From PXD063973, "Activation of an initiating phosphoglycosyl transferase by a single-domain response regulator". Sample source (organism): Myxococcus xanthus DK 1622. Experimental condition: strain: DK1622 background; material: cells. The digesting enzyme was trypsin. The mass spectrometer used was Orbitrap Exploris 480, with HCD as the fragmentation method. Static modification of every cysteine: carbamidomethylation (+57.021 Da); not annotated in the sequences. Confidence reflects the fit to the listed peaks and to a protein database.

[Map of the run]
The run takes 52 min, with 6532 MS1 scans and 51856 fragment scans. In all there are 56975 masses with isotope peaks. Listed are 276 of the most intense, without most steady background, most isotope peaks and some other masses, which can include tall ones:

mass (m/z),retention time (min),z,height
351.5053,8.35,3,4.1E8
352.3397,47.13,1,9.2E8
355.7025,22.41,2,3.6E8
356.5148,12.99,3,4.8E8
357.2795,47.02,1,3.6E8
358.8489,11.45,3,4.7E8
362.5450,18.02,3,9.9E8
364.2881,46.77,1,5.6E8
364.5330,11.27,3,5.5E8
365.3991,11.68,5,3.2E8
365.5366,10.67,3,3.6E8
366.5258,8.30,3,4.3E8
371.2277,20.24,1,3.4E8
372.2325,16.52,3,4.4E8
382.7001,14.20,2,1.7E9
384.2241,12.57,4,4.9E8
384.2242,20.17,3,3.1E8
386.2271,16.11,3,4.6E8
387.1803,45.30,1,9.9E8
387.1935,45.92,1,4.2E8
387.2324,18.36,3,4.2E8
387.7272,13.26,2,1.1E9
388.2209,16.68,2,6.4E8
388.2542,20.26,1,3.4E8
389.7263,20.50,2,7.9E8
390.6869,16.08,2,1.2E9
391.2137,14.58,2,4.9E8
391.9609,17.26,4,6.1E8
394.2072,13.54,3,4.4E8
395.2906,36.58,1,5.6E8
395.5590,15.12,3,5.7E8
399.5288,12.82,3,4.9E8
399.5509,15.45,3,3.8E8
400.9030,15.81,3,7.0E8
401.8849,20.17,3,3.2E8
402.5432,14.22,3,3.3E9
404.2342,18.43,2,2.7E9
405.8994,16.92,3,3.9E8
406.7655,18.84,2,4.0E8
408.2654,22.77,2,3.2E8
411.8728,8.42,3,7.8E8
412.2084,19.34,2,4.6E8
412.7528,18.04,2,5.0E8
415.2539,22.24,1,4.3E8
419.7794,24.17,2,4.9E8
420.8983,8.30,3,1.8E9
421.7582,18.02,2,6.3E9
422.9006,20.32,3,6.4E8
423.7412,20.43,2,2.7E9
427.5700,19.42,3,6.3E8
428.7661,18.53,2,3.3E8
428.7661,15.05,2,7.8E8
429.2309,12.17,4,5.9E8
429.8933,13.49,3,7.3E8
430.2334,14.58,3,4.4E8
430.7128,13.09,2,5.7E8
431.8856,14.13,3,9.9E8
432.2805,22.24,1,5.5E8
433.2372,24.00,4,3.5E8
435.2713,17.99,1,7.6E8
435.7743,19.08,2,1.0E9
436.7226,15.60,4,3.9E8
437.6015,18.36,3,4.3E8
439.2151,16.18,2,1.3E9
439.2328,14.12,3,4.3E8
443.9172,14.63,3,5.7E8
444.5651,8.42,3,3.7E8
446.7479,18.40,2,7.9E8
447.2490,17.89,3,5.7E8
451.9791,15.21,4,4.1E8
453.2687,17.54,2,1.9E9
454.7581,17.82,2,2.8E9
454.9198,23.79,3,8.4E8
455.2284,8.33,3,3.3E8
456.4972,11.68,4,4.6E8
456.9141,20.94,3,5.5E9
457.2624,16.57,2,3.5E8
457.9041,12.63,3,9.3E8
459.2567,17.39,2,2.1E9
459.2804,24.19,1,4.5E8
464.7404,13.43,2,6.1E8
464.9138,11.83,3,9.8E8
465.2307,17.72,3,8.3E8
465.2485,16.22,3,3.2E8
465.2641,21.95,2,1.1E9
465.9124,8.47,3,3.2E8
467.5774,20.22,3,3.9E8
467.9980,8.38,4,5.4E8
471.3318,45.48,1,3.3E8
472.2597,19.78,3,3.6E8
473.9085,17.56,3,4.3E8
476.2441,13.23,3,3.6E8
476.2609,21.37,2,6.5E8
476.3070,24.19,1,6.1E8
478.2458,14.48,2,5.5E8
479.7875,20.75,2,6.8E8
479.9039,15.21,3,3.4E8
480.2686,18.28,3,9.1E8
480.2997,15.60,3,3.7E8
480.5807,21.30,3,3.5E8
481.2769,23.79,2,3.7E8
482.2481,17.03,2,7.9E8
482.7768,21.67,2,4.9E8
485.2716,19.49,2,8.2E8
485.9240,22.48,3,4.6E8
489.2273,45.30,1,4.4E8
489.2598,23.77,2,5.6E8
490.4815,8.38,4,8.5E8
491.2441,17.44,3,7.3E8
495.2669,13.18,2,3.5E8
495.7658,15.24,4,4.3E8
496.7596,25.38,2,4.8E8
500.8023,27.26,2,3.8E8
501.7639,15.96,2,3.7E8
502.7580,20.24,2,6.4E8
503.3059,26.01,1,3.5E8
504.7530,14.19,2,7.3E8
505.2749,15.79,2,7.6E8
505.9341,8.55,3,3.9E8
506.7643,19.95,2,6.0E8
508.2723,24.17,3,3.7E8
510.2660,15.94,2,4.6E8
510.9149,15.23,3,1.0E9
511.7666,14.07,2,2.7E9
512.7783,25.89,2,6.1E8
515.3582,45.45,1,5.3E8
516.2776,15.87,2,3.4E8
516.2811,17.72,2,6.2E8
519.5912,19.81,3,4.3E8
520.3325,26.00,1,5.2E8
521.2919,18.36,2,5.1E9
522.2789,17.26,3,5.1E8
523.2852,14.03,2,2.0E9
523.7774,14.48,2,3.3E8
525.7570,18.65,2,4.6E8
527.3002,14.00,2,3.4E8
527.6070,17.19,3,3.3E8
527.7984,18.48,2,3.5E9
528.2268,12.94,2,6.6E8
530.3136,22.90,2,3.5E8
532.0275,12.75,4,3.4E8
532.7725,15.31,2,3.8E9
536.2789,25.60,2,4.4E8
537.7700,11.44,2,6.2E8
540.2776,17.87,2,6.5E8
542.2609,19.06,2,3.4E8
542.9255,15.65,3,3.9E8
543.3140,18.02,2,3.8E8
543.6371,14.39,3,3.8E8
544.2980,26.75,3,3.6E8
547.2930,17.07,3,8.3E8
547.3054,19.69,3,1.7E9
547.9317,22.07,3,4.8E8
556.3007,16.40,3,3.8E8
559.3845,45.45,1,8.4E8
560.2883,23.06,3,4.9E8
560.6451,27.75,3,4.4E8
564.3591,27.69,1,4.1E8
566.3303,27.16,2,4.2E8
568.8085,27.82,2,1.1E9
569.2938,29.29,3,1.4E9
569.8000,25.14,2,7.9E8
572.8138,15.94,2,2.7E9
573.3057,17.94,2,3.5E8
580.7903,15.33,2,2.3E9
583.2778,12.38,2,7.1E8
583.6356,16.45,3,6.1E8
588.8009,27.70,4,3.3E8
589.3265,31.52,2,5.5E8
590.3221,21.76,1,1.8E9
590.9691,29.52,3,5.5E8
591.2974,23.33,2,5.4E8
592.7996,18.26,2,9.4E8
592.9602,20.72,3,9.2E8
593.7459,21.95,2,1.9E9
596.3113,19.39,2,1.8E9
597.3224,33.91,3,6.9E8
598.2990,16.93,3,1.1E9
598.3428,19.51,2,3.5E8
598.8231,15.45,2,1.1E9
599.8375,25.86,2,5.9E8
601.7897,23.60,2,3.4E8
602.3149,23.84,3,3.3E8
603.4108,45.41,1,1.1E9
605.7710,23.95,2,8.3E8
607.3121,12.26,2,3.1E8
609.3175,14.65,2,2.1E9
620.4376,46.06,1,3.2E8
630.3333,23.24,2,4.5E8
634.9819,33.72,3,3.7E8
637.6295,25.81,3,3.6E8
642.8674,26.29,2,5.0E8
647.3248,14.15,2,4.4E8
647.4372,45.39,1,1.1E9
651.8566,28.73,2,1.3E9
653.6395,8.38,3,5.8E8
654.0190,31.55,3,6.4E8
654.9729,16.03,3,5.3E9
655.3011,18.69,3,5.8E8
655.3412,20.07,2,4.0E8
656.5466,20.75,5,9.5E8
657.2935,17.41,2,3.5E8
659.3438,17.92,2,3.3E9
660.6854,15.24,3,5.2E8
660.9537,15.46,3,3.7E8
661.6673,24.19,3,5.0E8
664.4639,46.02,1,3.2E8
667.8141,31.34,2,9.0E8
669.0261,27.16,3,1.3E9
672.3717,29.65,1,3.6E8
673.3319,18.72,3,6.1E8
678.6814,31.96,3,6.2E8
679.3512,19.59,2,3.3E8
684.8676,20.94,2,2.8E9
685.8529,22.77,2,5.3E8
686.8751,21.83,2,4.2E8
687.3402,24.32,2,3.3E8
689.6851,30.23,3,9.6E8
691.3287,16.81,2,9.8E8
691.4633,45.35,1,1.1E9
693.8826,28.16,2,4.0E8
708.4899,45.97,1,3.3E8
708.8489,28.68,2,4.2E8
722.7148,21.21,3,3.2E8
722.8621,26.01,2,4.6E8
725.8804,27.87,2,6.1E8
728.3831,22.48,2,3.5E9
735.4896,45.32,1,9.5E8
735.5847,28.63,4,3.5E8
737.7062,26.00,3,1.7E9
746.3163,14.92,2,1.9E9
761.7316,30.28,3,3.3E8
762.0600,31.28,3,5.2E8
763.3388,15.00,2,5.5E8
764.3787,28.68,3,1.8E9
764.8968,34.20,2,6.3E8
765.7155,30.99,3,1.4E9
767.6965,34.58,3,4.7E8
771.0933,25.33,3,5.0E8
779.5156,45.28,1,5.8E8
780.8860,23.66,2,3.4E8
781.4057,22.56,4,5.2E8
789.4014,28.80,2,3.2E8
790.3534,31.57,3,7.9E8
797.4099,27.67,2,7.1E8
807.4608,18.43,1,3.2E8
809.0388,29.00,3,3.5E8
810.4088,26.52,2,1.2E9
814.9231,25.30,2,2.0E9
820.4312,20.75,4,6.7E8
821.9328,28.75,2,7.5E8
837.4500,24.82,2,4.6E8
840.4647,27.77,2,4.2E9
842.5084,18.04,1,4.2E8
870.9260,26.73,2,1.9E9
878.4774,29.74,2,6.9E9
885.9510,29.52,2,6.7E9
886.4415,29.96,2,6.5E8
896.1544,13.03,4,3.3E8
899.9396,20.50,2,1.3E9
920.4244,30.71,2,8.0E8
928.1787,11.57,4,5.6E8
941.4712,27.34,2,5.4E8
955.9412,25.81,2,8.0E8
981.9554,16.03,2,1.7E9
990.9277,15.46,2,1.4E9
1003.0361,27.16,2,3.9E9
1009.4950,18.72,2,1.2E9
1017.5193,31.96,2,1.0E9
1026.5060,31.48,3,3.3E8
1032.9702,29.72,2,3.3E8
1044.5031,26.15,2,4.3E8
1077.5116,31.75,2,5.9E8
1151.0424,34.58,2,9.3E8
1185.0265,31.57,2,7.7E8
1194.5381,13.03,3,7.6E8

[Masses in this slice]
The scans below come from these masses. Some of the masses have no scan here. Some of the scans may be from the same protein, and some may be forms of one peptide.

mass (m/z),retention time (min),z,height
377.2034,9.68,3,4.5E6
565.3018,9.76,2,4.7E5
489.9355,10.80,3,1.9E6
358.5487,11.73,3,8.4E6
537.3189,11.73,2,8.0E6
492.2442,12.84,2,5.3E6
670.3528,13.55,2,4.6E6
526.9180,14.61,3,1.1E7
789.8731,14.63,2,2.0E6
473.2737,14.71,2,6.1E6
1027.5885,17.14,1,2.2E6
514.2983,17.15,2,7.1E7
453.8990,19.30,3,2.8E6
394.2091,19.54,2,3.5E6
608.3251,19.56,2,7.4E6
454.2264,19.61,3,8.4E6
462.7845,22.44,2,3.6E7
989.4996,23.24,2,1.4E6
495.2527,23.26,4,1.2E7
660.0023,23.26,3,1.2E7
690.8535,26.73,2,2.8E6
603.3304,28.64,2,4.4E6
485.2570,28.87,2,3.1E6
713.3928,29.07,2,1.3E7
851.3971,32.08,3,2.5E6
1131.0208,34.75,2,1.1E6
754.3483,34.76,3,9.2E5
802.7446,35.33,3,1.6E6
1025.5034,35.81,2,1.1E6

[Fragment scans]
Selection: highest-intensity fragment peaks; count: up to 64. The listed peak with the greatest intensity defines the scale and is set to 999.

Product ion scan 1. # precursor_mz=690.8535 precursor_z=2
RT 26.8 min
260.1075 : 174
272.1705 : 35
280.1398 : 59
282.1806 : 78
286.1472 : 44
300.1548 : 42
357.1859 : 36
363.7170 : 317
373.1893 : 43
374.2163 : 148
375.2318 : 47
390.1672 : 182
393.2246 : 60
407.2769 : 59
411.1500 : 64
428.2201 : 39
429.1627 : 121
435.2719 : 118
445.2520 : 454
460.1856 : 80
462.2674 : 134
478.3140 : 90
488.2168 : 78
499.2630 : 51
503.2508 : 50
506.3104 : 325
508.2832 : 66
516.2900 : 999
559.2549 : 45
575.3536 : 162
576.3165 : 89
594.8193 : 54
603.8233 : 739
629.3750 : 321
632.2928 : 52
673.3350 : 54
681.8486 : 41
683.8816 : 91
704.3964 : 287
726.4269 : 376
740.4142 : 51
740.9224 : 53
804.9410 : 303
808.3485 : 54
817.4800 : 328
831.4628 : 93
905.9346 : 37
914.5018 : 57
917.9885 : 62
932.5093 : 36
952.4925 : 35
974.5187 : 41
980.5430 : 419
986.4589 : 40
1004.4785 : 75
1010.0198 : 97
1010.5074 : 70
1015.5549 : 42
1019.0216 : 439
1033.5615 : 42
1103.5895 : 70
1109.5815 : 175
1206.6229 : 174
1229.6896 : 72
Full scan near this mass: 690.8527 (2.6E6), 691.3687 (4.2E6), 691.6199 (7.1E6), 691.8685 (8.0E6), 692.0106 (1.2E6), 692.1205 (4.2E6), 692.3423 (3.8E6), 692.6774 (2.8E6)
Possible identities:
  SSPEYLELSSLR (almost certain, 99%)
Annotation: y3 = 375.23, int(PEY) = 390.17, y4 = 462.27, int(PEYL) = 503.25, y5 = 575.35, y10-H2O^2+ = 594.82, y10^2+ = 603.82, int(PEYLE) = 632.29, prec-H2O^2+ = 681.85, y6 = 704.40, y7 = 817.48, y8 = 980.54, y9 = 1109.58

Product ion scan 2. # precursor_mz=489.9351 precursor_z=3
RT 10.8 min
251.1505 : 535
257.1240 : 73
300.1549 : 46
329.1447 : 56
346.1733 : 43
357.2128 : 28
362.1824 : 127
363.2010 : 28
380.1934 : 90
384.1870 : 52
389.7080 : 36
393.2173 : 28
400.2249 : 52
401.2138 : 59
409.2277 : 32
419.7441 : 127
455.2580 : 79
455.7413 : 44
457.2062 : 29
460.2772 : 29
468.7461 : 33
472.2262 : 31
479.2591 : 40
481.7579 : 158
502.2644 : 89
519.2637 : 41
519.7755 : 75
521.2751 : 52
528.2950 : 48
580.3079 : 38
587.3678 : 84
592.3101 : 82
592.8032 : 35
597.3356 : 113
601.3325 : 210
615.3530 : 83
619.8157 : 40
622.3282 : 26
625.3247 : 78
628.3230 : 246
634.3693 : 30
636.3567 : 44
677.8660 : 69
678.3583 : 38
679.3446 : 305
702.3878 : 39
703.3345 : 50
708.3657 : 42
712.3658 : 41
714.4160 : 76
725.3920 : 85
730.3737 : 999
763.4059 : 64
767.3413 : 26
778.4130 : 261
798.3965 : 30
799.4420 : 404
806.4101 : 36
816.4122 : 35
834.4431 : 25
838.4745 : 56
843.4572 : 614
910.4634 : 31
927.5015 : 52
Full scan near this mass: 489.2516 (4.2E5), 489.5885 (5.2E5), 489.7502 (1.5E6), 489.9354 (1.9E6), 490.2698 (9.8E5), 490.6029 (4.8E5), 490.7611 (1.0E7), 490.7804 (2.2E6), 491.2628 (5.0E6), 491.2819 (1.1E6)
Possible identities:
  IVAEQQPDGNLRK (almost certain, 99%)
Annotation: y7^2+ = 400.22, y8-NH3^2+ = 455.74, y9-NH3^2+ = 519.78, y5 = 587.37, y10^2+ = 592.80, y11-NH3^2+ = 619.82, y11^2+ = 628.32, y6 = 702.39, y7 = 799.44, y8 = 927.50

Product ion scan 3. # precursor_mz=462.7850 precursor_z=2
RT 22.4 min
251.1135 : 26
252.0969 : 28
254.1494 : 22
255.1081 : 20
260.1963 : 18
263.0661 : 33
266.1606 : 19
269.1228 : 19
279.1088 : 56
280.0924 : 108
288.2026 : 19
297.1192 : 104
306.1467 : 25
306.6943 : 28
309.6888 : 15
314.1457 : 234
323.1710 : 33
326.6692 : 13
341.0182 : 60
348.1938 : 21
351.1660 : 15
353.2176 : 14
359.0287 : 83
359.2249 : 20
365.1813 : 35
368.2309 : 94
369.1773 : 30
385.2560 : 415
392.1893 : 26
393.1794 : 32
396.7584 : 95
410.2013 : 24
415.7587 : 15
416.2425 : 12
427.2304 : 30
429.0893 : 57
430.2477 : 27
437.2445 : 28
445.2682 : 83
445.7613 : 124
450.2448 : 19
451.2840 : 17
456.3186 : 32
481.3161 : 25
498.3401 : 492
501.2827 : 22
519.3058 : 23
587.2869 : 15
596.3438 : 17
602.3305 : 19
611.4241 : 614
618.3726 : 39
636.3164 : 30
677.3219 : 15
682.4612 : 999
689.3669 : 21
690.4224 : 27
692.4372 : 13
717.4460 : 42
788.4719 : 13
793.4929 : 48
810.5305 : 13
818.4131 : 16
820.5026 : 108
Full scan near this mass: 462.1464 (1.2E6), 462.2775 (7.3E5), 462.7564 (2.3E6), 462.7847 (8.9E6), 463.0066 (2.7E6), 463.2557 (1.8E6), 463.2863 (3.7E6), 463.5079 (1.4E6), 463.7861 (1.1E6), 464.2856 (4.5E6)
Possible identities:
  NQAILPLR (almost certain, 99%)
Annotation: y2 = 288.20, b3-NH3 = 297.12, b3 = 314.15, y3-NH3 = 368.23, y3 = 385.26, b4-NH3 = 410.20, b4 = 427.23, y4-NH3 = 481.32, y4 = 498.34, y5 = 611.42, y6 = 682.46, y7-NH3 = 793.49
Further peaks fit a co-eluting peptide: KHPGVVVIAEESTAWPK (4+), giving b2 = 266.16, y3 = 430.25, y4 = 501.28, b5 = 519.31, y5 = 602.33, b6 = 618.37, y6 = 689.37, b7 = 717.45

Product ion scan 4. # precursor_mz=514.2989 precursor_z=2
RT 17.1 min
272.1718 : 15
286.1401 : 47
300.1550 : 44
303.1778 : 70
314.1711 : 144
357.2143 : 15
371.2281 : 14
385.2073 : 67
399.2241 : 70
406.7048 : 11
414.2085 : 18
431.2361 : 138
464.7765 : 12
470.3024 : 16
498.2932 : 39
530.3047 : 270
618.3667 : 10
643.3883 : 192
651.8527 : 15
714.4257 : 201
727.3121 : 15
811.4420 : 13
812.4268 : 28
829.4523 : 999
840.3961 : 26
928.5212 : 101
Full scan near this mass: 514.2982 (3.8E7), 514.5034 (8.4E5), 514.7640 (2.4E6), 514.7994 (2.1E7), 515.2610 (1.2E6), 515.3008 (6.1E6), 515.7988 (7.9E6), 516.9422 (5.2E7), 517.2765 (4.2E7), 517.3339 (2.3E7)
Possible identities:
  VVDALVQGAR (almost certain, 99%)
Annotation: int(VDA) = 286.14, int(DAL) = 300.16, y3 = 303.18, b3 = 314.17, a4 = 357.21, b4 = 385.21, int(VDAL) = 399.22, y4-NH3 = 414.21, y4 = 431.24, b5 = 498.29, y5 = 530.30, y6 = 643.39, y7 = 714.43, y8-H2O = 811.44, y8-NH3 = 812.43, y8 = 829.45, y9 = 928.52

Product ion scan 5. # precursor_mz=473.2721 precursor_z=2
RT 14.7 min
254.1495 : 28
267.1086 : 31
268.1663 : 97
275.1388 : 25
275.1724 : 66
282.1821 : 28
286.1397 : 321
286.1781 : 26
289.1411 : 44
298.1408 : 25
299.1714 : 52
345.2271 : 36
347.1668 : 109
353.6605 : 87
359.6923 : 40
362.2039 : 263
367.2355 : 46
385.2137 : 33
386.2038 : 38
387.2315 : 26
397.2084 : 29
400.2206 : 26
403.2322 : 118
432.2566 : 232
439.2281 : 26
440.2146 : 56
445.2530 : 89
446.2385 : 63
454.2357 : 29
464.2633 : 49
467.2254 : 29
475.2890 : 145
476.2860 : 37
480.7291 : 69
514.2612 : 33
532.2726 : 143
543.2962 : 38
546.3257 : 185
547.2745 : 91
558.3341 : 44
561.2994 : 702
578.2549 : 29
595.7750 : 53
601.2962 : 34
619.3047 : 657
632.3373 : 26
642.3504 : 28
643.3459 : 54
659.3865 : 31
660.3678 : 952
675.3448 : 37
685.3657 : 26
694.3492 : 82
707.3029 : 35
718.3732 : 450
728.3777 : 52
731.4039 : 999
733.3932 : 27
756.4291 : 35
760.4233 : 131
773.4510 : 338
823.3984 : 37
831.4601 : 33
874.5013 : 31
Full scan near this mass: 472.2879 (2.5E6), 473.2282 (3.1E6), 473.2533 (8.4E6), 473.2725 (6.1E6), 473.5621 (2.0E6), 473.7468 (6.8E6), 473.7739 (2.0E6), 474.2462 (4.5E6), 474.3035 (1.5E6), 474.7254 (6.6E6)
Possible identities:
  ATLNAISAGK (almost certain, 99%)
Annotation: b3-H2O = 268.17, y3 = 275.17, b3 = 286.18, int(LNA) = 299.17, y4 = 362.20, int(NAIS) = 386.20, y8^2+ = 387.23, b4 = 400.22, b5-NH3 = 454.24, prec-H2O^2+ = 464.26, y5 = 475.29, y6 = 546.33, y7-NH3 = 643.35, y7 = 660.37, y8-NH3 = 756.43, y8 = 773.45, y9 = 874.50
Further peaks fit a co-eluting peptide: DVAVESVAR (2+), giving b3 = 286.14, y3 = 345.23, y4 = 432.26, y5 = 561.30, y7 = 731.40

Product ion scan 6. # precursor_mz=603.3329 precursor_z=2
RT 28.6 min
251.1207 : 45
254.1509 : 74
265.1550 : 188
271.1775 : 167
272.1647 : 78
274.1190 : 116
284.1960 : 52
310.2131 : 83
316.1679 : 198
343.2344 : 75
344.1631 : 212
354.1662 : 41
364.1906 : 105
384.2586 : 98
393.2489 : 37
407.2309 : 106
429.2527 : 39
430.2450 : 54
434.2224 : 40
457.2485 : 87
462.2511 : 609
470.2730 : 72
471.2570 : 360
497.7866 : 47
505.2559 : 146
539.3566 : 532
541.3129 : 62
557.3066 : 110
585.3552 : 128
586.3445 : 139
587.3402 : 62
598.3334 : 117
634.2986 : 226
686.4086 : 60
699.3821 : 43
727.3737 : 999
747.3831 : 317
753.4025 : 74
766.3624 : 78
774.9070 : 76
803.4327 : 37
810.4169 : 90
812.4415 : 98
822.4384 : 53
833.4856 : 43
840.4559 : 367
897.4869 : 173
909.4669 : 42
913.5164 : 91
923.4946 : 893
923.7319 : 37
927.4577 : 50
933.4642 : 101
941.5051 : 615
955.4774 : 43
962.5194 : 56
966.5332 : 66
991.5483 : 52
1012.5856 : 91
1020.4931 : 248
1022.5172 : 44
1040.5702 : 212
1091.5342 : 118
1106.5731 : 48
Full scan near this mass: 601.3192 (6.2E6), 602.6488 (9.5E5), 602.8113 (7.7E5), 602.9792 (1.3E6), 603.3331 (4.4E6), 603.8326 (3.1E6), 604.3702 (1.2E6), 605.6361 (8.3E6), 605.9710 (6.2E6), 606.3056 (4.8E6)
Possible identities:
  VRVDAGEITVF (highly likely, 90%)
Annotation: y2 = 265.16, b7^2+ = 364.19, b9-H2O^2+ = 462.25, b4 = 470.27, b9^2+ = 471.26, b5 = 541.31, b6 = 598.33, a7 = 699.38, b7 = 727.37, b8 = 840.46, a9 = 913.52, b9-H2O = 923.49, b9 = 941.51, a10 = 1012.59, b10 = 1040.57

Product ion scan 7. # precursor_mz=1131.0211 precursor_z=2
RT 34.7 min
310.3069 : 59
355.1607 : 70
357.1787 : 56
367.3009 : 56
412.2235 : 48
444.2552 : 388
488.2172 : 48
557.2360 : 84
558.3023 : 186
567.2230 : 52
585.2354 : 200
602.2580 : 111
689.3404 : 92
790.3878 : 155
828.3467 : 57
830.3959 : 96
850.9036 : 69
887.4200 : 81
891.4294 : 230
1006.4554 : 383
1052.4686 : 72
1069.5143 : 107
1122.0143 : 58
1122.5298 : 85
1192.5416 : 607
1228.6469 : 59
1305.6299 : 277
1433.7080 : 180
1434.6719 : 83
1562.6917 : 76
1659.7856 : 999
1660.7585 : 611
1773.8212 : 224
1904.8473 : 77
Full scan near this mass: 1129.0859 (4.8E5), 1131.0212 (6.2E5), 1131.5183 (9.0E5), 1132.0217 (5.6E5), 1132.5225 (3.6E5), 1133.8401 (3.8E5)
Possible identities:
  GLGEMNPEQLWDTTMNPATR (almost certain, 99%)
Annotation: int(PEQ) = 355.16, b4 = 357.18, y4 = 444.26, b5 = 488.22, y5 = 558.30, b6-NH3 = 585.24, b6 = 602.26, y6 = 689.34, y7 = 790.39, b8 = 828.35, y14^2+ = 830.40, y15^2+ = 887.42, y8 = 891.43, y9 = 1006.46, b10-NH3 = 1052.47, b10 = 1069.51, prec-H2O^2+ = 1122.01, y10 = 1192.54, y11 = 1305.63, y12 = 1433.71, y14 = 1659.79, y15 = 1773.82, y16 = 1904.85

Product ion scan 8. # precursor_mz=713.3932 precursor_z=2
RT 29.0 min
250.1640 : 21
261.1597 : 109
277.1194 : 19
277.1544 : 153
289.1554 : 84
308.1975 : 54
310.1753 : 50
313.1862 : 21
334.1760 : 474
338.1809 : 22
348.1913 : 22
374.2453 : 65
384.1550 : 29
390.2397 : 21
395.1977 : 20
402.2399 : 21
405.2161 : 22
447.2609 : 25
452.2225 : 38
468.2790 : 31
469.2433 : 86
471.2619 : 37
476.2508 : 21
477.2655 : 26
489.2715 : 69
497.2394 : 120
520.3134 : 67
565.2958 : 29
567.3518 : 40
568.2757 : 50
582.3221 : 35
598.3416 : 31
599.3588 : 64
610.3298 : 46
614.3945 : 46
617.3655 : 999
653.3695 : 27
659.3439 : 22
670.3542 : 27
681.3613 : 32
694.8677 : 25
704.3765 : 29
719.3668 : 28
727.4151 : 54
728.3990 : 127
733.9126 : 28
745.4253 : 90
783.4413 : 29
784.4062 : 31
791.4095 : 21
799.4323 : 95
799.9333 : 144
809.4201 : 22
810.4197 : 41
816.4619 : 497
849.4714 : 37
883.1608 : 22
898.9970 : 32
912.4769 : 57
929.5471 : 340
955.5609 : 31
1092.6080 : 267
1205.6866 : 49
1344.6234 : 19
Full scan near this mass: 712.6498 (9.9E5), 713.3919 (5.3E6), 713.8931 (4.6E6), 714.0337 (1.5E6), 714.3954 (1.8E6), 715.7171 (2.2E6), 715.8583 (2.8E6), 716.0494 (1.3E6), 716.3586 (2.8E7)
Possible identities:
  GYLYIAQPPLYK (almost certain, 99%)
Annotation: int(YL) = 277.15, int(PPL) = 308.20, y2 = 310.18, int(IAQ) = 313.19, b3 = 334.18, int(YIA) = 348.19, int(LYI) = 390.24, a4 = 469.24, int(PPLY) = 471.26, int(YIAQ) = 476.25, b4 = 497.24, y4 = 520.31, b5 = 610.33, y5 = 617.37, a6 = 653.37, b6 = 681.36, y6-NH3 = 728.40, y6 = 745.43, b7-H2O = 791.41, y7-NH3 = 799.43, b7 = 809.42, y7 = 816.46, y8 = 929.55, y9 = 1092.61, y10 = 1205.69

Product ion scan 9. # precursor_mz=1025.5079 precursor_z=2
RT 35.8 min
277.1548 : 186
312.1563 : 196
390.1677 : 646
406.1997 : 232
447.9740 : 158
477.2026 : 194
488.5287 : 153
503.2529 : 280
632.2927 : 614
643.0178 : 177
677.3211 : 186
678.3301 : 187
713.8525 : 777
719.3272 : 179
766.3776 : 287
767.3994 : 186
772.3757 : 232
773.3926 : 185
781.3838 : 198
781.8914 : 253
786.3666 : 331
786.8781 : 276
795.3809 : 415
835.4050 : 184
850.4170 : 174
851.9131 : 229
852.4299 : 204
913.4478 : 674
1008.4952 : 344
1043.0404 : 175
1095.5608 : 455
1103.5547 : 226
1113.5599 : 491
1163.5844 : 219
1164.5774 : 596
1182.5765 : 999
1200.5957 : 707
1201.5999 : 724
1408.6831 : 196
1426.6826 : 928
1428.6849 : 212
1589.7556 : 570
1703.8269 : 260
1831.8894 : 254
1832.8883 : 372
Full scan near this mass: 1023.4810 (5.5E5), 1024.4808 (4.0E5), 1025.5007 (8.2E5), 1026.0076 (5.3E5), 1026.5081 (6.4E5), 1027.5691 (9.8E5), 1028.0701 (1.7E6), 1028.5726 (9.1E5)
Possible identities:
  ETVLDHAFLSSPEYLELS (highly likely, 90%)
Annotation: int(YL) = 277.15, b3-H2O = 312.16, int(PEY) = 390.17, int(EYL) = 406.20, int(SPEY) = 477.20, int(PEYL) = 503.25, int(PEYLE) = 632.29, b6-H2O = 677.32, b13^2+ = 713.85, b7 = 766.38, b14-H2O^2+ = 786.37, b14^2+ = 795.38, y7 = 850.42, b15^2+ = 851.91, b8 = 913.45, b10-H2O = 1095.56, b10 = 1113.56, b11-H2O = 1182.58, b11 = 1200.60, b11 M+1 = 1201.60, b13-H2O = 1408.68, b13 = 1426.68, b14 = 1589.76, b16 = 1831.89, b16 M+1 = 1832.89

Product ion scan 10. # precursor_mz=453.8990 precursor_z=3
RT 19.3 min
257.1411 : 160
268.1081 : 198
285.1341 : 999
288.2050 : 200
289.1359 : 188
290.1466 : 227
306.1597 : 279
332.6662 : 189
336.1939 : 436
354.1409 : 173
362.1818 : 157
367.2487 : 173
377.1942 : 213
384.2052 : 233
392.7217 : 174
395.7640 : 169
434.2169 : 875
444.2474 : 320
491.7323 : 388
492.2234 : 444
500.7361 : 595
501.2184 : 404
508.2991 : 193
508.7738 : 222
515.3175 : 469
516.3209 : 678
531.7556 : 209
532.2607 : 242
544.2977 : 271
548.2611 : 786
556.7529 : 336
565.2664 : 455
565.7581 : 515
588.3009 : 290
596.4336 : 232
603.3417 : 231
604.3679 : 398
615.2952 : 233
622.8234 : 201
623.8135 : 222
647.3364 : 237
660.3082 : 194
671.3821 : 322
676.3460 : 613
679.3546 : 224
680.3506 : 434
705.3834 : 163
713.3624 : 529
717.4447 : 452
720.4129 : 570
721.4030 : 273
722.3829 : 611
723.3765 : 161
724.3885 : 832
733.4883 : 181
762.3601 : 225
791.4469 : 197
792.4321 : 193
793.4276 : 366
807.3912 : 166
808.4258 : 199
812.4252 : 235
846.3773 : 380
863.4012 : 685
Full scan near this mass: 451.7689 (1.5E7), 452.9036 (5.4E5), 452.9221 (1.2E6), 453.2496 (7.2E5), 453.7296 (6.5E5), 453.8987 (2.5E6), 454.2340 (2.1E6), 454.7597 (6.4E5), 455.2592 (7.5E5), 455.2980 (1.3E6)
Possible identities:
  LVFHTDVNGAMR (almost certain, 99%)
Annotation: y2-NH3 = 289.14, y2 = 306.16, int(HTD) = 354.14, y3 = 377.19, int(VFH) = 384.21, y4 = 434.22, y9-H2O^2+ = 491.73, y9-NH3^2+ = 492.22, y9^2+ = 500.74, y5 = 548.26, y10-H2O^2+ = 565.27, y10-NH3^2+ = 565.76, y11-NH3^2+ = 615.30, y11^2+ = 623.81, y6 = 647.34, prec^2+ = 680.35, b6 = 713.36, y7 = 762.36, b7 = 812.43, y8-NH3 = 846.38, y8 = 863.40

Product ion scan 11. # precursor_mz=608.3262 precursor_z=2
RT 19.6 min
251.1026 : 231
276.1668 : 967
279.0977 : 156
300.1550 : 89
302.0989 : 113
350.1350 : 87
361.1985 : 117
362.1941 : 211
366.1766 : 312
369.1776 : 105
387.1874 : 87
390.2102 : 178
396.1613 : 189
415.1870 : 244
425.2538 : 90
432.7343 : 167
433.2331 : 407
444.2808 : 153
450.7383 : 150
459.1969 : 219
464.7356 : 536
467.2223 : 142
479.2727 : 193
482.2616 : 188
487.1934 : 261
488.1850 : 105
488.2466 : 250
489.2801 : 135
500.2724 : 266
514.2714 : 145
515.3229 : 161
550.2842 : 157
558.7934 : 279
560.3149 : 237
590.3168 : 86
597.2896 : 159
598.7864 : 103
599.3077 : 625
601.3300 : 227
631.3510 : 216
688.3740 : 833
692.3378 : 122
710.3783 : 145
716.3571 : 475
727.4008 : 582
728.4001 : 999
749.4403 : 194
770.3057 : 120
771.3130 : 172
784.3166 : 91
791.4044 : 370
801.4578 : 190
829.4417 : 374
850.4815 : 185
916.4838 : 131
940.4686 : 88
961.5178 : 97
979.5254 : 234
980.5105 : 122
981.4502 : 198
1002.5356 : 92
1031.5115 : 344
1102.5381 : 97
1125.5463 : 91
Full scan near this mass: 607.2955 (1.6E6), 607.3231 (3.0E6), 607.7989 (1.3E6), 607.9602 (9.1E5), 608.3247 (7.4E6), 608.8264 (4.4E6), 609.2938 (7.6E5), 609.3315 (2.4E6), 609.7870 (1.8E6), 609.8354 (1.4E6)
Possible identities:
  LADDLGAAVGASR (highly likely, 90%)
Annotation: b3 = 300.16, int(ADD) = 302.10, a4 = 387.19, y4 = 390.21, b4 = 415.19, y5 = 489.28, y6 = 560.31, y7 = 631.35, y8 = 688.37, y9 = 801.46, y10 = 916.48, y11 = 1031.51

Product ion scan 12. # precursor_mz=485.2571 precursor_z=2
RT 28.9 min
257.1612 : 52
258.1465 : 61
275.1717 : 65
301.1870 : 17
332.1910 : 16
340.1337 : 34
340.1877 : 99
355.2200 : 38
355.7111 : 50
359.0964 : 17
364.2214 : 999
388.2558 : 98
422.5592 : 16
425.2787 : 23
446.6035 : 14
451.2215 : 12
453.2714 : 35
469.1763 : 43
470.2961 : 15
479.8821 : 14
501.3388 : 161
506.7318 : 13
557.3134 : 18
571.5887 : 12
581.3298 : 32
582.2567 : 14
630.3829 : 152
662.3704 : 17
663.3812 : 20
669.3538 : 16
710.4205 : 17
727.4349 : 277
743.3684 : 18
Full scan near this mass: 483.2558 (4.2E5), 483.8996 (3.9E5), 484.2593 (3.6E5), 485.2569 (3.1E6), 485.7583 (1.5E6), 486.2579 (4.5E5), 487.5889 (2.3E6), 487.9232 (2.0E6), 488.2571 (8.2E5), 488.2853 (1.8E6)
Possible identities:
  [Gln->pyro-Glu]-QMPELLQK (almost certain, 99%)
Annotation: y2-H2O = 257.16, y2-NH3 = 258.15, y2 = 275.17, b3 = 340.13, int(PEL) = 340.19, y6-H2O^2+ = 355.22, y6-NH3^2+ = 355.71, y6^2+ = 364.22, y3 = 388.26, int(PELL) = 453.27, b4 = 469.18, y4 = 501.34, int(PELLQ) = 581.33, b5 = 582.26, y5 = 630.38, y6 = 727.43

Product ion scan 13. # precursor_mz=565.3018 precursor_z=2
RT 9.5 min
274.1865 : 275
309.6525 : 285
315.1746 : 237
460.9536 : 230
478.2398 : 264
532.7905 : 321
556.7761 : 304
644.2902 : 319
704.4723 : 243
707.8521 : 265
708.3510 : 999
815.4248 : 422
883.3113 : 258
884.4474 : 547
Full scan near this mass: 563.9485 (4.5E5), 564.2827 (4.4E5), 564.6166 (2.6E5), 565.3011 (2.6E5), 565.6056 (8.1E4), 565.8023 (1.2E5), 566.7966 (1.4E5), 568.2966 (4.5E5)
Possible identities:
  SARPELTEAR (highly likely, 90%)
Annotation: b3 = 315.17, b9^2+ = 478.24, y7 = 815.42, b8 = 884.45

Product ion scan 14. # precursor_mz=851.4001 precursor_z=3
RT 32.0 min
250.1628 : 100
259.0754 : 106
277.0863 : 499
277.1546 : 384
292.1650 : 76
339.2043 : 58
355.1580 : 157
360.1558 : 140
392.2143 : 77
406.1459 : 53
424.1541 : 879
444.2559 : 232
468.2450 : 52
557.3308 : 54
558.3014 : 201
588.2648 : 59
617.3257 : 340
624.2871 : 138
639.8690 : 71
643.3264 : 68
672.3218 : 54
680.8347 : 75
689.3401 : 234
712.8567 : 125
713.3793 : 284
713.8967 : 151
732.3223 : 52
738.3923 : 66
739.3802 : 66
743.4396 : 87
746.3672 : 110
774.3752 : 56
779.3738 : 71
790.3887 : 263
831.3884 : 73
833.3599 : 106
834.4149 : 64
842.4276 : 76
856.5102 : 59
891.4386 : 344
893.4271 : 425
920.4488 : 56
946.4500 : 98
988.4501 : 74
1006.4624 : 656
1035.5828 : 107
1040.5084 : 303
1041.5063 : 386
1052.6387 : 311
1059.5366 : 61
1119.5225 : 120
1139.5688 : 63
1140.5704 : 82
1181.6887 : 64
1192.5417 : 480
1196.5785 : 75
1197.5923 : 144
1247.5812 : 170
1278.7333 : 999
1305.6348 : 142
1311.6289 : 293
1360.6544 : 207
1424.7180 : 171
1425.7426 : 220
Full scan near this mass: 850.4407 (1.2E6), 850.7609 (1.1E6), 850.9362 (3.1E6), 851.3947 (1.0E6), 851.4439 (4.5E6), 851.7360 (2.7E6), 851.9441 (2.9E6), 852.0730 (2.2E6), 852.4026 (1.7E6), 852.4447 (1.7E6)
Relative to scan 7, the neutral mass is about 291.15 Da heavier. Recurring here: that scan's y4, y5, y6, y7, y8, y9, y10 and y11. Moved by the same mass: that scan's b5 to 779.37 (b7 here), b6 to 893.43 (b8 here), b8 to 1119.52 (b10 here), b10 to 1360.65 (b12 here).
Possible identities:
  YKGLGEMNPEQLWDTTMNPATR (almost certain, 99%)
Annotation: b2 = 292.17, y4 = 444.26, int(PEQL) = 468.25, y5 = 558.30, y10-NH3^2+ = 588.26, b11^2+ = 624.29, y6-NH3 = 672.32, b12^2+ = 680.83, y6 = 689.34, b7 = 779.37, y7 = 790.39, b14^2+ = 831.39, y8 = 891.44, b8 = 893.43, y9-H2O = 988.45, y9 = 1006.46, b10 = 1119.52, y10 = 1192.54, b11 = 1247.58, y11 = 1305.63, b12 = 1360.65

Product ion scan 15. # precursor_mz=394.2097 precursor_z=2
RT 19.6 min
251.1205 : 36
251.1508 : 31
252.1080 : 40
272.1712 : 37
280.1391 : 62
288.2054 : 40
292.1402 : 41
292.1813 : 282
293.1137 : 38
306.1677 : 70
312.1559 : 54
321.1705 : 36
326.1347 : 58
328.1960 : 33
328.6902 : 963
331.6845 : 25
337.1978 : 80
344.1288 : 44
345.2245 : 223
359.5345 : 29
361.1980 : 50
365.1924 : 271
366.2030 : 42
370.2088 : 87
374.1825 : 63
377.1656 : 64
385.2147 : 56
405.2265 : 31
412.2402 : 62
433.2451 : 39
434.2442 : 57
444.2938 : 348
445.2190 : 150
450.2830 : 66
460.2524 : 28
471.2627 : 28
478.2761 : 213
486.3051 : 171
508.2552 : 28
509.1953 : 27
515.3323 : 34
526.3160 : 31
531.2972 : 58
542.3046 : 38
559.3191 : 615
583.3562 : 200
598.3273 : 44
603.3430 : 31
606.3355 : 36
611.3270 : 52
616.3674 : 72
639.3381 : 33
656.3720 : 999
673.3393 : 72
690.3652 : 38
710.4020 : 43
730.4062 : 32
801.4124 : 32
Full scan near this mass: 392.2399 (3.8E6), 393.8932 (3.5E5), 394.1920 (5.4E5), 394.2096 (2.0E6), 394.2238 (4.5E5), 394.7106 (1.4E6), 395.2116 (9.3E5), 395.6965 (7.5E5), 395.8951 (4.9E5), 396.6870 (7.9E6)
Possible identities:
  MPDVLGR (highly likely, 95%)
Annotation: int(PDV) = 312.16, y3-NH3 = 328.20, y6^2+ = 328.69, b3 = 344.13, y3 = 345.22, y4 = 444.29, y5 = 559.32, y6 = 656.37

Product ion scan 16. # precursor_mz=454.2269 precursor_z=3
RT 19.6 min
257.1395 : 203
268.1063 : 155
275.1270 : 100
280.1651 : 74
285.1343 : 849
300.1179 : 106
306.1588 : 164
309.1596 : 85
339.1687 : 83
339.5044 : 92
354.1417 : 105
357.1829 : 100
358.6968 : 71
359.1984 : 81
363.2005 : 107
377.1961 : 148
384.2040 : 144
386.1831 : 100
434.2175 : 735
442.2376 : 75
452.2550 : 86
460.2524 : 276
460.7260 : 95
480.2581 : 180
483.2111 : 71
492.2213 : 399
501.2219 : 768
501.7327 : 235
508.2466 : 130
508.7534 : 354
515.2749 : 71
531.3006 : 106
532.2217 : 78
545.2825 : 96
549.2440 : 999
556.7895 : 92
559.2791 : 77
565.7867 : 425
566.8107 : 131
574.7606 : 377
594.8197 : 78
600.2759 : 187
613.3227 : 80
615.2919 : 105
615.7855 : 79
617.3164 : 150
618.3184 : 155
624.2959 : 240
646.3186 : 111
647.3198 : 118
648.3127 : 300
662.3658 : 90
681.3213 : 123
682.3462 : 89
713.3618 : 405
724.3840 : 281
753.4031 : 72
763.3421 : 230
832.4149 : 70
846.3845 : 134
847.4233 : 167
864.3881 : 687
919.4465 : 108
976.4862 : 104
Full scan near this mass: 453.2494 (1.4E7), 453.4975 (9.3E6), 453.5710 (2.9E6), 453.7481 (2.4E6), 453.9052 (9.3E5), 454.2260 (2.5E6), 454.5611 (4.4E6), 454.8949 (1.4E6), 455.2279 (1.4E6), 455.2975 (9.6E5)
Relative to scan 10, this peptide measures about 0.98 Da heavier. The peaks in common include that scan's b6, y2, y3 and y4. Shifted by that mass, divided by the ion's charge: scan 10's y5 to 549.24, y6 to 648.31, y7 to 763.34, y8 to 864.39, y9^2+ to 501.22.
Possible identities:
  LVFHTDVN[Deamidated]GAMR (almost certain, 99%)
Annotation: int(FH-CO) = 257.14, y5^2+ = 275.13, int(FH) = 285.13, y2 = 306.16, int(HTD) = 354.14, b6^2+ = 357.18, y3 = 377.20, int(VFH) = 384.20, int(FHT) = 386.18, y4 = 434.22, y9-H2O^2+ = 492.22, y9^2+ = 501.22, y5-NH3 = 532.22, y5 = 549.24, y10^2+ = 574.76, y11-H2O^2+ = 615.29, y11-NH3^2+ = 615.79, y11^2+ = 624.30, y6 = 648.31, b6 = 713.36, y7 = 763.34, y8-H2O = 846.38, y8 = 864.39

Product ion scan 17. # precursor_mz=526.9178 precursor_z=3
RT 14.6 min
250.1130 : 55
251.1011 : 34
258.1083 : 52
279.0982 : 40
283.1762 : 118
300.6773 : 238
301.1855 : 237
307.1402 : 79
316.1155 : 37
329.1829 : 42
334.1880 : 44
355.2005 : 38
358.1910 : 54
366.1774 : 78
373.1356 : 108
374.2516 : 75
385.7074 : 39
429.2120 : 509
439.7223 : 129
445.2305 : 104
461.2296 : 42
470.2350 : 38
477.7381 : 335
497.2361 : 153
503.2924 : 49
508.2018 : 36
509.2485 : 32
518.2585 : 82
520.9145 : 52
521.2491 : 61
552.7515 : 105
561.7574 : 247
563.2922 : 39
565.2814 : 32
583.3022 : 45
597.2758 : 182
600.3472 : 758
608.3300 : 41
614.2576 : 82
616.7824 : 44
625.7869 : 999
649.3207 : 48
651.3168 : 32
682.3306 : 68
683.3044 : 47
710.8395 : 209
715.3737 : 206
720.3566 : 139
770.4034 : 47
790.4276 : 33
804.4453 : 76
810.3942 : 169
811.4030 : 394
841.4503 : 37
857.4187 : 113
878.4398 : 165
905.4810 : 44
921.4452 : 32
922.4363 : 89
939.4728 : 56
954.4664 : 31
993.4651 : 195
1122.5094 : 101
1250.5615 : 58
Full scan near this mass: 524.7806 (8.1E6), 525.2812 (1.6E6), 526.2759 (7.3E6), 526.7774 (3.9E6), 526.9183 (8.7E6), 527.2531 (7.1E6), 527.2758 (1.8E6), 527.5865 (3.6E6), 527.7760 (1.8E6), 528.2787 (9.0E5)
Possible identities:
  GTGIGAEDYDPEKAR (almost certain, 99%)
Annotation: int(DY-CO) = 251.10, int(GAE) = 258.11, int(DY) = 279.10, y5^2+ = 300.68, a4 = 301.19, int(AED) = 316.12, b4 = 329.18, int(PEK) = 355.20, y6^2+ = 358.19, int(GAED) = 373.14, y3 = 374.25, y7^2+ = 439.72, y8^2+ = 497.24, y4 = 503.29, prec-H2O^3+ = 520.91, prec-H2O^3+ M+1 = 521.25, y9-H2O^2+ = 552.75, y9^2+ = 561.76, y10^2+ = 597.28, y5 = 600.35, y11-H2O^2+ = 616.78, y11^2+ = 625.79, y12^2+ = 682.33, b8-H2O = 683.30, y13^2+ = 710.84, y6 = 715.37, y7 = 878.44, y8 = 993.47, y9 = 1122.51, y11 = 1250.56

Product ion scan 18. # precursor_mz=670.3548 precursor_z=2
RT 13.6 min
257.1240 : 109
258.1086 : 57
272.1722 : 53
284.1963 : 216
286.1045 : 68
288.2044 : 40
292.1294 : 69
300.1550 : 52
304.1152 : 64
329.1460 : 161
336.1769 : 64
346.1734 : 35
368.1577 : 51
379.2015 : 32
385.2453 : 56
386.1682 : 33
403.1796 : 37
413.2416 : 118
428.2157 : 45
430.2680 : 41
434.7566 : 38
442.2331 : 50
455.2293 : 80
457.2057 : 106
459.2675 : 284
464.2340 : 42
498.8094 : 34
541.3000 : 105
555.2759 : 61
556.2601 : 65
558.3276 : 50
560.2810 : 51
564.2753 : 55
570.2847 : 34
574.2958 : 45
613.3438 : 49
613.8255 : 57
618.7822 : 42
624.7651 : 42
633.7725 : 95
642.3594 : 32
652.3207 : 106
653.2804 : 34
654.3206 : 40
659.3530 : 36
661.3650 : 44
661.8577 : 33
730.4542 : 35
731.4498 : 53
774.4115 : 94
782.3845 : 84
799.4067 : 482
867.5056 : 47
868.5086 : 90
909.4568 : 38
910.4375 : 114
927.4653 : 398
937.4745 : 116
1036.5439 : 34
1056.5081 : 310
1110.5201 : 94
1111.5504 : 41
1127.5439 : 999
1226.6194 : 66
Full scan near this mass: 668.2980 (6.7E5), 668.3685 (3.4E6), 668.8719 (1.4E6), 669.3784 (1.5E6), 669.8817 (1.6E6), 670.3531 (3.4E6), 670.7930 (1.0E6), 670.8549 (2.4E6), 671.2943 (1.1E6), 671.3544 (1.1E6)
Compared with scan 2, this peptide measures about 128.09 Da lighter. Shifted by that mass, divided by the ion's charge: that scan's y5 to 459.27 (y4 here), y6 to 574.30 (y5 here), y7^2+ to 336.18 (y6^2+ here), y8 to 799.41 (y7 here), y11^2+ to 564.28 (y10^2+ here).
Possible identities:
  IVAEQQPDGNLR (almost certain, 99%)
Annotation: int(QQ) = 257.12, int(EQ) = 258.11, b3 = 284.20, y2 = 288.20, int(VAE) = 300.16, int(AEQ) = 329.15, y6^2+ = 336.18, int(EQQ-H2O) = 368.16, a4 = 385.25, int(EQQ) = 386.17, b4 = 413.24, int(VAEQ) = 428.22, y8-H2O^2+ = 455.23, int(AEQQ) = 457.21, y4 = 459.27, y8^2+ = 464.23, b5 = 541.30, y10-H2O^2+ = 555.28, y10^2+ = 564.28, y5 = 574.30, y6-NH3 = 654.32, y7-NH3 = 782.38, y7 = 799.41, y8-H2O = 909.46, y8-NH3 = 910.44, y8 = 927.47, y9 = 1056.51, y10-NH3 = 1110.52, y10 = 1127.54, y11 = 1226.62

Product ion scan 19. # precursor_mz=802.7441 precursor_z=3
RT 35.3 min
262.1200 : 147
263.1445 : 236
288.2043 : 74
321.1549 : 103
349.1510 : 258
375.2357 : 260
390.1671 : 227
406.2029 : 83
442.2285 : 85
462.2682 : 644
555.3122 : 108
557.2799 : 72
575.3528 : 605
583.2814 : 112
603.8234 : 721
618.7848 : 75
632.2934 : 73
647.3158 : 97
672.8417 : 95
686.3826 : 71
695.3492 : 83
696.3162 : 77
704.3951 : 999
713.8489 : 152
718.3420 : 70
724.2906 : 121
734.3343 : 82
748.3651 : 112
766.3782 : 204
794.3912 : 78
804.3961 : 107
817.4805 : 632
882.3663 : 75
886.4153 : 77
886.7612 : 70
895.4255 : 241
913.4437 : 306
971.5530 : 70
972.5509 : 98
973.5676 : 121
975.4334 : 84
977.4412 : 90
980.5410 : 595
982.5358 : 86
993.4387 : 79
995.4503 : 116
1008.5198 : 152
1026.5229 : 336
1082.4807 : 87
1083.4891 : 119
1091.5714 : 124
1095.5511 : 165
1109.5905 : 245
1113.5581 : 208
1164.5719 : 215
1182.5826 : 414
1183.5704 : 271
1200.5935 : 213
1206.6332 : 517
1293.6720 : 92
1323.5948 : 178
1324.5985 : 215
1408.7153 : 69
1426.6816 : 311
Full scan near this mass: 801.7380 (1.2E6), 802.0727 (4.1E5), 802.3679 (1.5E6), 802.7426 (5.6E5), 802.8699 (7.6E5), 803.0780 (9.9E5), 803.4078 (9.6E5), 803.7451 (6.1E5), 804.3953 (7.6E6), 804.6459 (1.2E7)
Compared with scan 9, this peptide measures about 356.21 Da heavier. Shared peaks include that scan's b7, b8, b10, b11, b13 and b13^2+. Shifted by that mass: scan 9's y7 to 1206.63 (y10 here).
Possible identities:
  ETVLDHAFLSSPEYLELSSLR (almost certain, 99%)
Annotation: y2 = 288.20, y3 = 375.24, int(PEY) = 390.17, y4 = 462.27, b10^2+ = 557.28, y5 = 575.35, y10^2+ = 603.82, int(PEYLE) = 632.29, y6-H2O = 686.38, y6 = 704.40, b13^2+ = 713.85, b7-H2O = 748.37, b7 = 766.38, y7 = 817.48, b8-H2O = 895.43, b8 = 913.44, y8 = 980.54, b9-H2O = 1008.52, b9 = 1026.52, y9-H2O = 1091.57, b10-H2O = 1095.55, y9 = 1109.59, b10 = 1113.56, b11-H2O = 1182.58, b11 = 1200.59, y10 = 1206.63, y11 = 1293.67, b13 = 1426.68

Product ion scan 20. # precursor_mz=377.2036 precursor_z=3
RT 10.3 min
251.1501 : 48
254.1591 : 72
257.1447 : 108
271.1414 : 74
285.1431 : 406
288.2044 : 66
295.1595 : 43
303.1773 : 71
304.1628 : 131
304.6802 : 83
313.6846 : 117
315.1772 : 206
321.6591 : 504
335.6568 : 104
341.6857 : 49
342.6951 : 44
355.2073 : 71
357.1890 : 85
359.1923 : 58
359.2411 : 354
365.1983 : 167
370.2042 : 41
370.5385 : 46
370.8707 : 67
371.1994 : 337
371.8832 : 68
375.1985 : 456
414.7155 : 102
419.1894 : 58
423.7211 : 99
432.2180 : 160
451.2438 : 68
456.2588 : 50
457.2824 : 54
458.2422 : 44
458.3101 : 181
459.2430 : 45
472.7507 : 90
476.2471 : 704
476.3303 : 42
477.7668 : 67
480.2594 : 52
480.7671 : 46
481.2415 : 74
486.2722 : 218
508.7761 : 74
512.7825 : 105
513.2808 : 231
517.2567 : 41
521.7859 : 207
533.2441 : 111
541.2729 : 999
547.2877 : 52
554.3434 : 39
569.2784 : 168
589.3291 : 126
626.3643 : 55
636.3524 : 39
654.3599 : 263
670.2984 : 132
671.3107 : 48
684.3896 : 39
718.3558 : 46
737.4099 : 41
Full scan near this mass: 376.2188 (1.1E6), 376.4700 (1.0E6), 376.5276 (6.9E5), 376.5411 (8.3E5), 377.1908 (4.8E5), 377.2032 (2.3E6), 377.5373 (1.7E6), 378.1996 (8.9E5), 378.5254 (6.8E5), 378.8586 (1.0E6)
Possible identities:
  SARPELTEAR (almost certain, 99%)
Annotation: int(RP) = 254.16, b5^2+ = 271.14, b3 = 315.18, y3-H2O = 357.19, prec-H2O^3+ = 371.20, y3 = 375.20, y4 = 476.25, y8^2+ = 486.27, y9-H2O^2+ = 512.78, a5 = 513.28, y9^2+ = 521.79, b5 = 541.27, y5 = 589.33, a6 = 626.36, b6-H2O = 636.35, b6 = 654.36

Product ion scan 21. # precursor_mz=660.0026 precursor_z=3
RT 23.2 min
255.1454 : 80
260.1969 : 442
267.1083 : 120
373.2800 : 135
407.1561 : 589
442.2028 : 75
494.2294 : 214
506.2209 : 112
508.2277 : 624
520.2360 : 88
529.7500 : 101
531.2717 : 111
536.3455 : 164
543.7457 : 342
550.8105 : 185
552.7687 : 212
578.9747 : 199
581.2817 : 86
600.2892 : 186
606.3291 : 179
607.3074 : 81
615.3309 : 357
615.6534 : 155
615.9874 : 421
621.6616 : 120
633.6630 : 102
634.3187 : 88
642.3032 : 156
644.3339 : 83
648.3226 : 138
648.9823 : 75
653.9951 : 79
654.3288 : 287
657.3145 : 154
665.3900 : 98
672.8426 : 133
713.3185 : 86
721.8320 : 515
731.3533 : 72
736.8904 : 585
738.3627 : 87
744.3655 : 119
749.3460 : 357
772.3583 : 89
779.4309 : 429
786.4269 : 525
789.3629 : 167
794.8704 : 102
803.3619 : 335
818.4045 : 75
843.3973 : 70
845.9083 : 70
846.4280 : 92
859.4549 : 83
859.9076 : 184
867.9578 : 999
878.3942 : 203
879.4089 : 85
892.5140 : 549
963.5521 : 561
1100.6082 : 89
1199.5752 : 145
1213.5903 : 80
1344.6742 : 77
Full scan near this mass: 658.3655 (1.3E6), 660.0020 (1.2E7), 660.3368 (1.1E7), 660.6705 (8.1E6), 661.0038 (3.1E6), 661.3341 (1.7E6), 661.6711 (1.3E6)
Possible identities:
  DQYVKDEHALNEYLLK (almost certain, 99%)
Annotation: y2 = 260.20, int(EH) = 267.11, y3 = 373.28, b3 = 407.16, b4 = 506.22, b8^2+ = 508.23, y4 = 536.35, b9^2+ = 543.75, y9^2+ = 550.81, y14^3+ = 578.97, b10^2+ = 600.29, y10-H2O^2+ = 606.33, y10^2+ = 615.33, y15^3+ = 621.66, b5 = 634.32, prec-H2O^3+ = 654.00, prec-NH3^3+ = 654.33, b11^2+ = 657.31, y5 = 665.39, y11^2+ = 672.84, b12-NH3^2+ = 713.32, b12^2+ = 721.83, y12^2+ = 736.89, b6 = 749.35, y6 = 779.43, y13^2+ = 786.43, b13^2+ = 803.36, b14^2+ = 859.91, y14^2+ = 867.96, b7 = 878.39, y7 = 892.51, y8 = 963.55, y9 = 1100.61, b10 = 1199.58, y11 = 1344.67

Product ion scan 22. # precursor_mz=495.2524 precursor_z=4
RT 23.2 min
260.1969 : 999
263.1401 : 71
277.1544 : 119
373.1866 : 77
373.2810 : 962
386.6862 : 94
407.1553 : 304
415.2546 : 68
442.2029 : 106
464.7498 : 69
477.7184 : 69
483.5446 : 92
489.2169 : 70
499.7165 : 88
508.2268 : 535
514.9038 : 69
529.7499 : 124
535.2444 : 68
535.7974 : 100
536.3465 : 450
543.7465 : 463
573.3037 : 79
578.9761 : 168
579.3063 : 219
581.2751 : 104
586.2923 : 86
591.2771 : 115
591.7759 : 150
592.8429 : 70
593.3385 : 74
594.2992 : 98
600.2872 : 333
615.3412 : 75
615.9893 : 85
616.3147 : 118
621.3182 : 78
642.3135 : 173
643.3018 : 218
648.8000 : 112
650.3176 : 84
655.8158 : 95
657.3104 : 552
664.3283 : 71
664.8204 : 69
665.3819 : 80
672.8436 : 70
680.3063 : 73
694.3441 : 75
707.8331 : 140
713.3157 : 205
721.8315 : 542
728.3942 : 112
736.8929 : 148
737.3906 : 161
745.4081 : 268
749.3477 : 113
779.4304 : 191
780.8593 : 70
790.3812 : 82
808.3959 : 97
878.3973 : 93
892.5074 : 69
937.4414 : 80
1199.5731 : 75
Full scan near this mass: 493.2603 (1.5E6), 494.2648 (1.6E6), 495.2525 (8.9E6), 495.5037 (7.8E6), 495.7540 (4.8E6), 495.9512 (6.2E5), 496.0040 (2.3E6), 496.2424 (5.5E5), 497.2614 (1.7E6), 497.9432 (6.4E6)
The same neutral mass as scan 21, at another charge and at about the same time. Recurring here: that scan's y3, y4, y5, y6, y7, y11^2+, y12^2+ and y14^3+.
Possible identities:
  DQYVKDEHALNEYLLK (almost certain, 99%)
Annotation: y2 = 260.20, int(YV) = 263.14, int(YL) = 277.15, y3 = 373.28, b3 = 407.16, b8-NH3^2+ = 499.72, b8^2+ = 508.23, y4 = 536.35, b9^2+ = 543.75, y14^3+ = 578.98, y14^3+ M+1 = 579.31, b10-H2O^2+ = 591.28, b10-NH3^2+ = 591.78, b10^2+ = 600.29, b5-H2O = 616.31, b11-NH3^2+ = 648.80, b11^2+ = 657.31, y11-NH3^2+ = 664.33, y5 = 665.38, y11^2+ = 672.84, b12-NH3^2+ = 713.32, b12^2+ = 721.83, y12^2+ = 736.89, y12^2+ M+1 = 737.39, b6 = 749.35, y6 = 779.43, b7 = 878.40, y7 = 892.51, b10 = 1199.57

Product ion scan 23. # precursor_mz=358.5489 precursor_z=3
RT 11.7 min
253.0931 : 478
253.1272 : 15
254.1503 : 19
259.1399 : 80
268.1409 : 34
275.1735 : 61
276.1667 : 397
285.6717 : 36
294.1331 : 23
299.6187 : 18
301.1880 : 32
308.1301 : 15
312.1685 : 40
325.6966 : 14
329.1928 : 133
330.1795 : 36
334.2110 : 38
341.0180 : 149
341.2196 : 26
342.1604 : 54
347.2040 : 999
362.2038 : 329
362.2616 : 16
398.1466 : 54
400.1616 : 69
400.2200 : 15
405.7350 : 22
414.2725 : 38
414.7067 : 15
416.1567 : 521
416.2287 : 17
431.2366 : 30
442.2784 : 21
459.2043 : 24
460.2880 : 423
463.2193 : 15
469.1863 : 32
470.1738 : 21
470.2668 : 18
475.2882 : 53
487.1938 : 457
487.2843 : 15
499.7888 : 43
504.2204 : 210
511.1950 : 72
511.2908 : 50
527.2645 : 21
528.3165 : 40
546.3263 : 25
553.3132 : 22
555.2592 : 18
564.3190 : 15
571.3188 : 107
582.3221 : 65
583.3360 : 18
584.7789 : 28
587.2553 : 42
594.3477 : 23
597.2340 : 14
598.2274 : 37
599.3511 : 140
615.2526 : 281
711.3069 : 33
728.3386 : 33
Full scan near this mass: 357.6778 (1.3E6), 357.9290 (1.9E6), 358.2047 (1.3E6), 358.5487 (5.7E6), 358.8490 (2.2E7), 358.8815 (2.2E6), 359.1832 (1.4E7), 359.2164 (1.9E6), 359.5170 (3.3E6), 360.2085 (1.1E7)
Compared with scan 5, the neutral mass is about 128.10 Da heavier. Shared peaks include that scan's y3, y4, y5 and y6. Shifted by that mass: that scan's b3 to 414.27 (b4 here), b4 to 528.32 (b5 here).
Possible identities:
  KATLNAISAGK (highly likely, 90%)
Annotation: y3 = 275.17, b3 = 301.19, y4 = 362.20, b4 = 414.27, y5 = 475.29, b5-NH3 = 511.29, b5 = 528.32, y6 = 546.33, b6-NH3 = 582.32, b6 = 599.35
Further peaks fit a co-eluting peptide: DHYAQLATR (3+), giving b2 = 253.09, y2 = 276.17, y3 = 347.20, b3 = 416.16, y4 = 460.29, b4 = 487.19, b5 = 615.25, b6 = 728.34

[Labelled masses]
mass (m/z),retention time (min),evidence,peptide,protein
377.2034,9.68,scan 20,SARPELTEAR,etfA
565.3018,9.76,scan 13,SARPELTEAR,etfA
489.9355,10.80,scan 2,IVAEQQPDGNLRK,etfA
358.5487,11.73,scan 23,KATLNAISAGK,etfA
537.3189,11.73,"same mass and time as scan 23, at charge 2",KATLNAISAGK,etfA
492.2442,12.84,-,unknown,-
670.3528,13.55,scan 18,IVAEQQPDGNLR,etfA
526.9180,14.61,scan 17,GTGIGAEDYDPEKAR,gyrB
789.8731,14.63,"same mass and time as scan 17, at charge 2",GTGIGAEDYDPEKAR,gyrB
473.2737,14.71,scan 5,ATLNAISAGK,etfA
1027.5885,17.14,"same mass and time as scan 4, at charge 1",VVDALVQGAR,gyrB
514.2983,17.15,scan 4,VVDALVQGAR,gyrB
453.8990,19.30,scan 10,LVFHTDVNGAMR,gyrB
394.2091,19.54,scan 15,MPDVLGR,gyrB
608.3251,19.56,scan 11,LADDLGAAVGASR,etfA
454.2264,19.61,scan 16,LVFHTDVN[Deamidated]GAMR,gyrB
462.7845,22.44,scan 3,NQAILPLR,gyrB
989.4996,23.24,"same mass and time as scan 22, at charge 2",DQYVKDEHALNEYLLK,gyrB
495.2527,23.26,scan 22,DQYVKDEHALNEYLLK,gyrB
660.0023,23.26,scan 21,DQYVKDEHALNEYLLK,gyrB
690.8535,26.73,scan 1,SSPEYLELSSLR,gyrB
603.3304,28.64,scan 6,VRVDAGEITVF,gyrB
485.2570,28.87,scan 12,[Gln->pyro-Glu]-QMPELLQK,gyrB
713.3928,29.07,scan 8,GYLYIAQPPLYK,gyrB
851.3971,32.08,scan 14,YKGLGEMNPEQLWDTTMNPATR,gyrB
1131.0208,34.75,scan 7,GLGEMNPEQLWDTTMNPATR,gyrB
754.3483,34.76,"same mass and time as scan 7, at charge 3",GLGEMNPEQLWDTTMNPATR,gyrB
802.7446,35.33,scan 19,ETVLDHAFLSSPEYLELSSLR,gyrB
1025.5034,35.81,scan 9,ETVLDHAFLSSPEYLELS,gyrB

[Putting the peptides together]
- Scans 1, 3, 4, 6, 7, 8, 9, 10, 12, 14, 15, 16, 17, 19, 21 and 22: 14 peptides of DNA gyrase subunit B (gyrB, Q1DFM8). These scans cover residues 452-459, 487-501, 529-548, 555-570, 615-624, 651-657, 673-705, 718-728 and 750-771 of its 815 residues.
- Scans 2, 5, 11, 13, 18, 20 and 23: 6 peptides of Electron transfer flavoprotein subunit alpha (etfA, Q1CZW7). These scans cover residues 6-28, 196-205 and 224-236 of its 321 residues.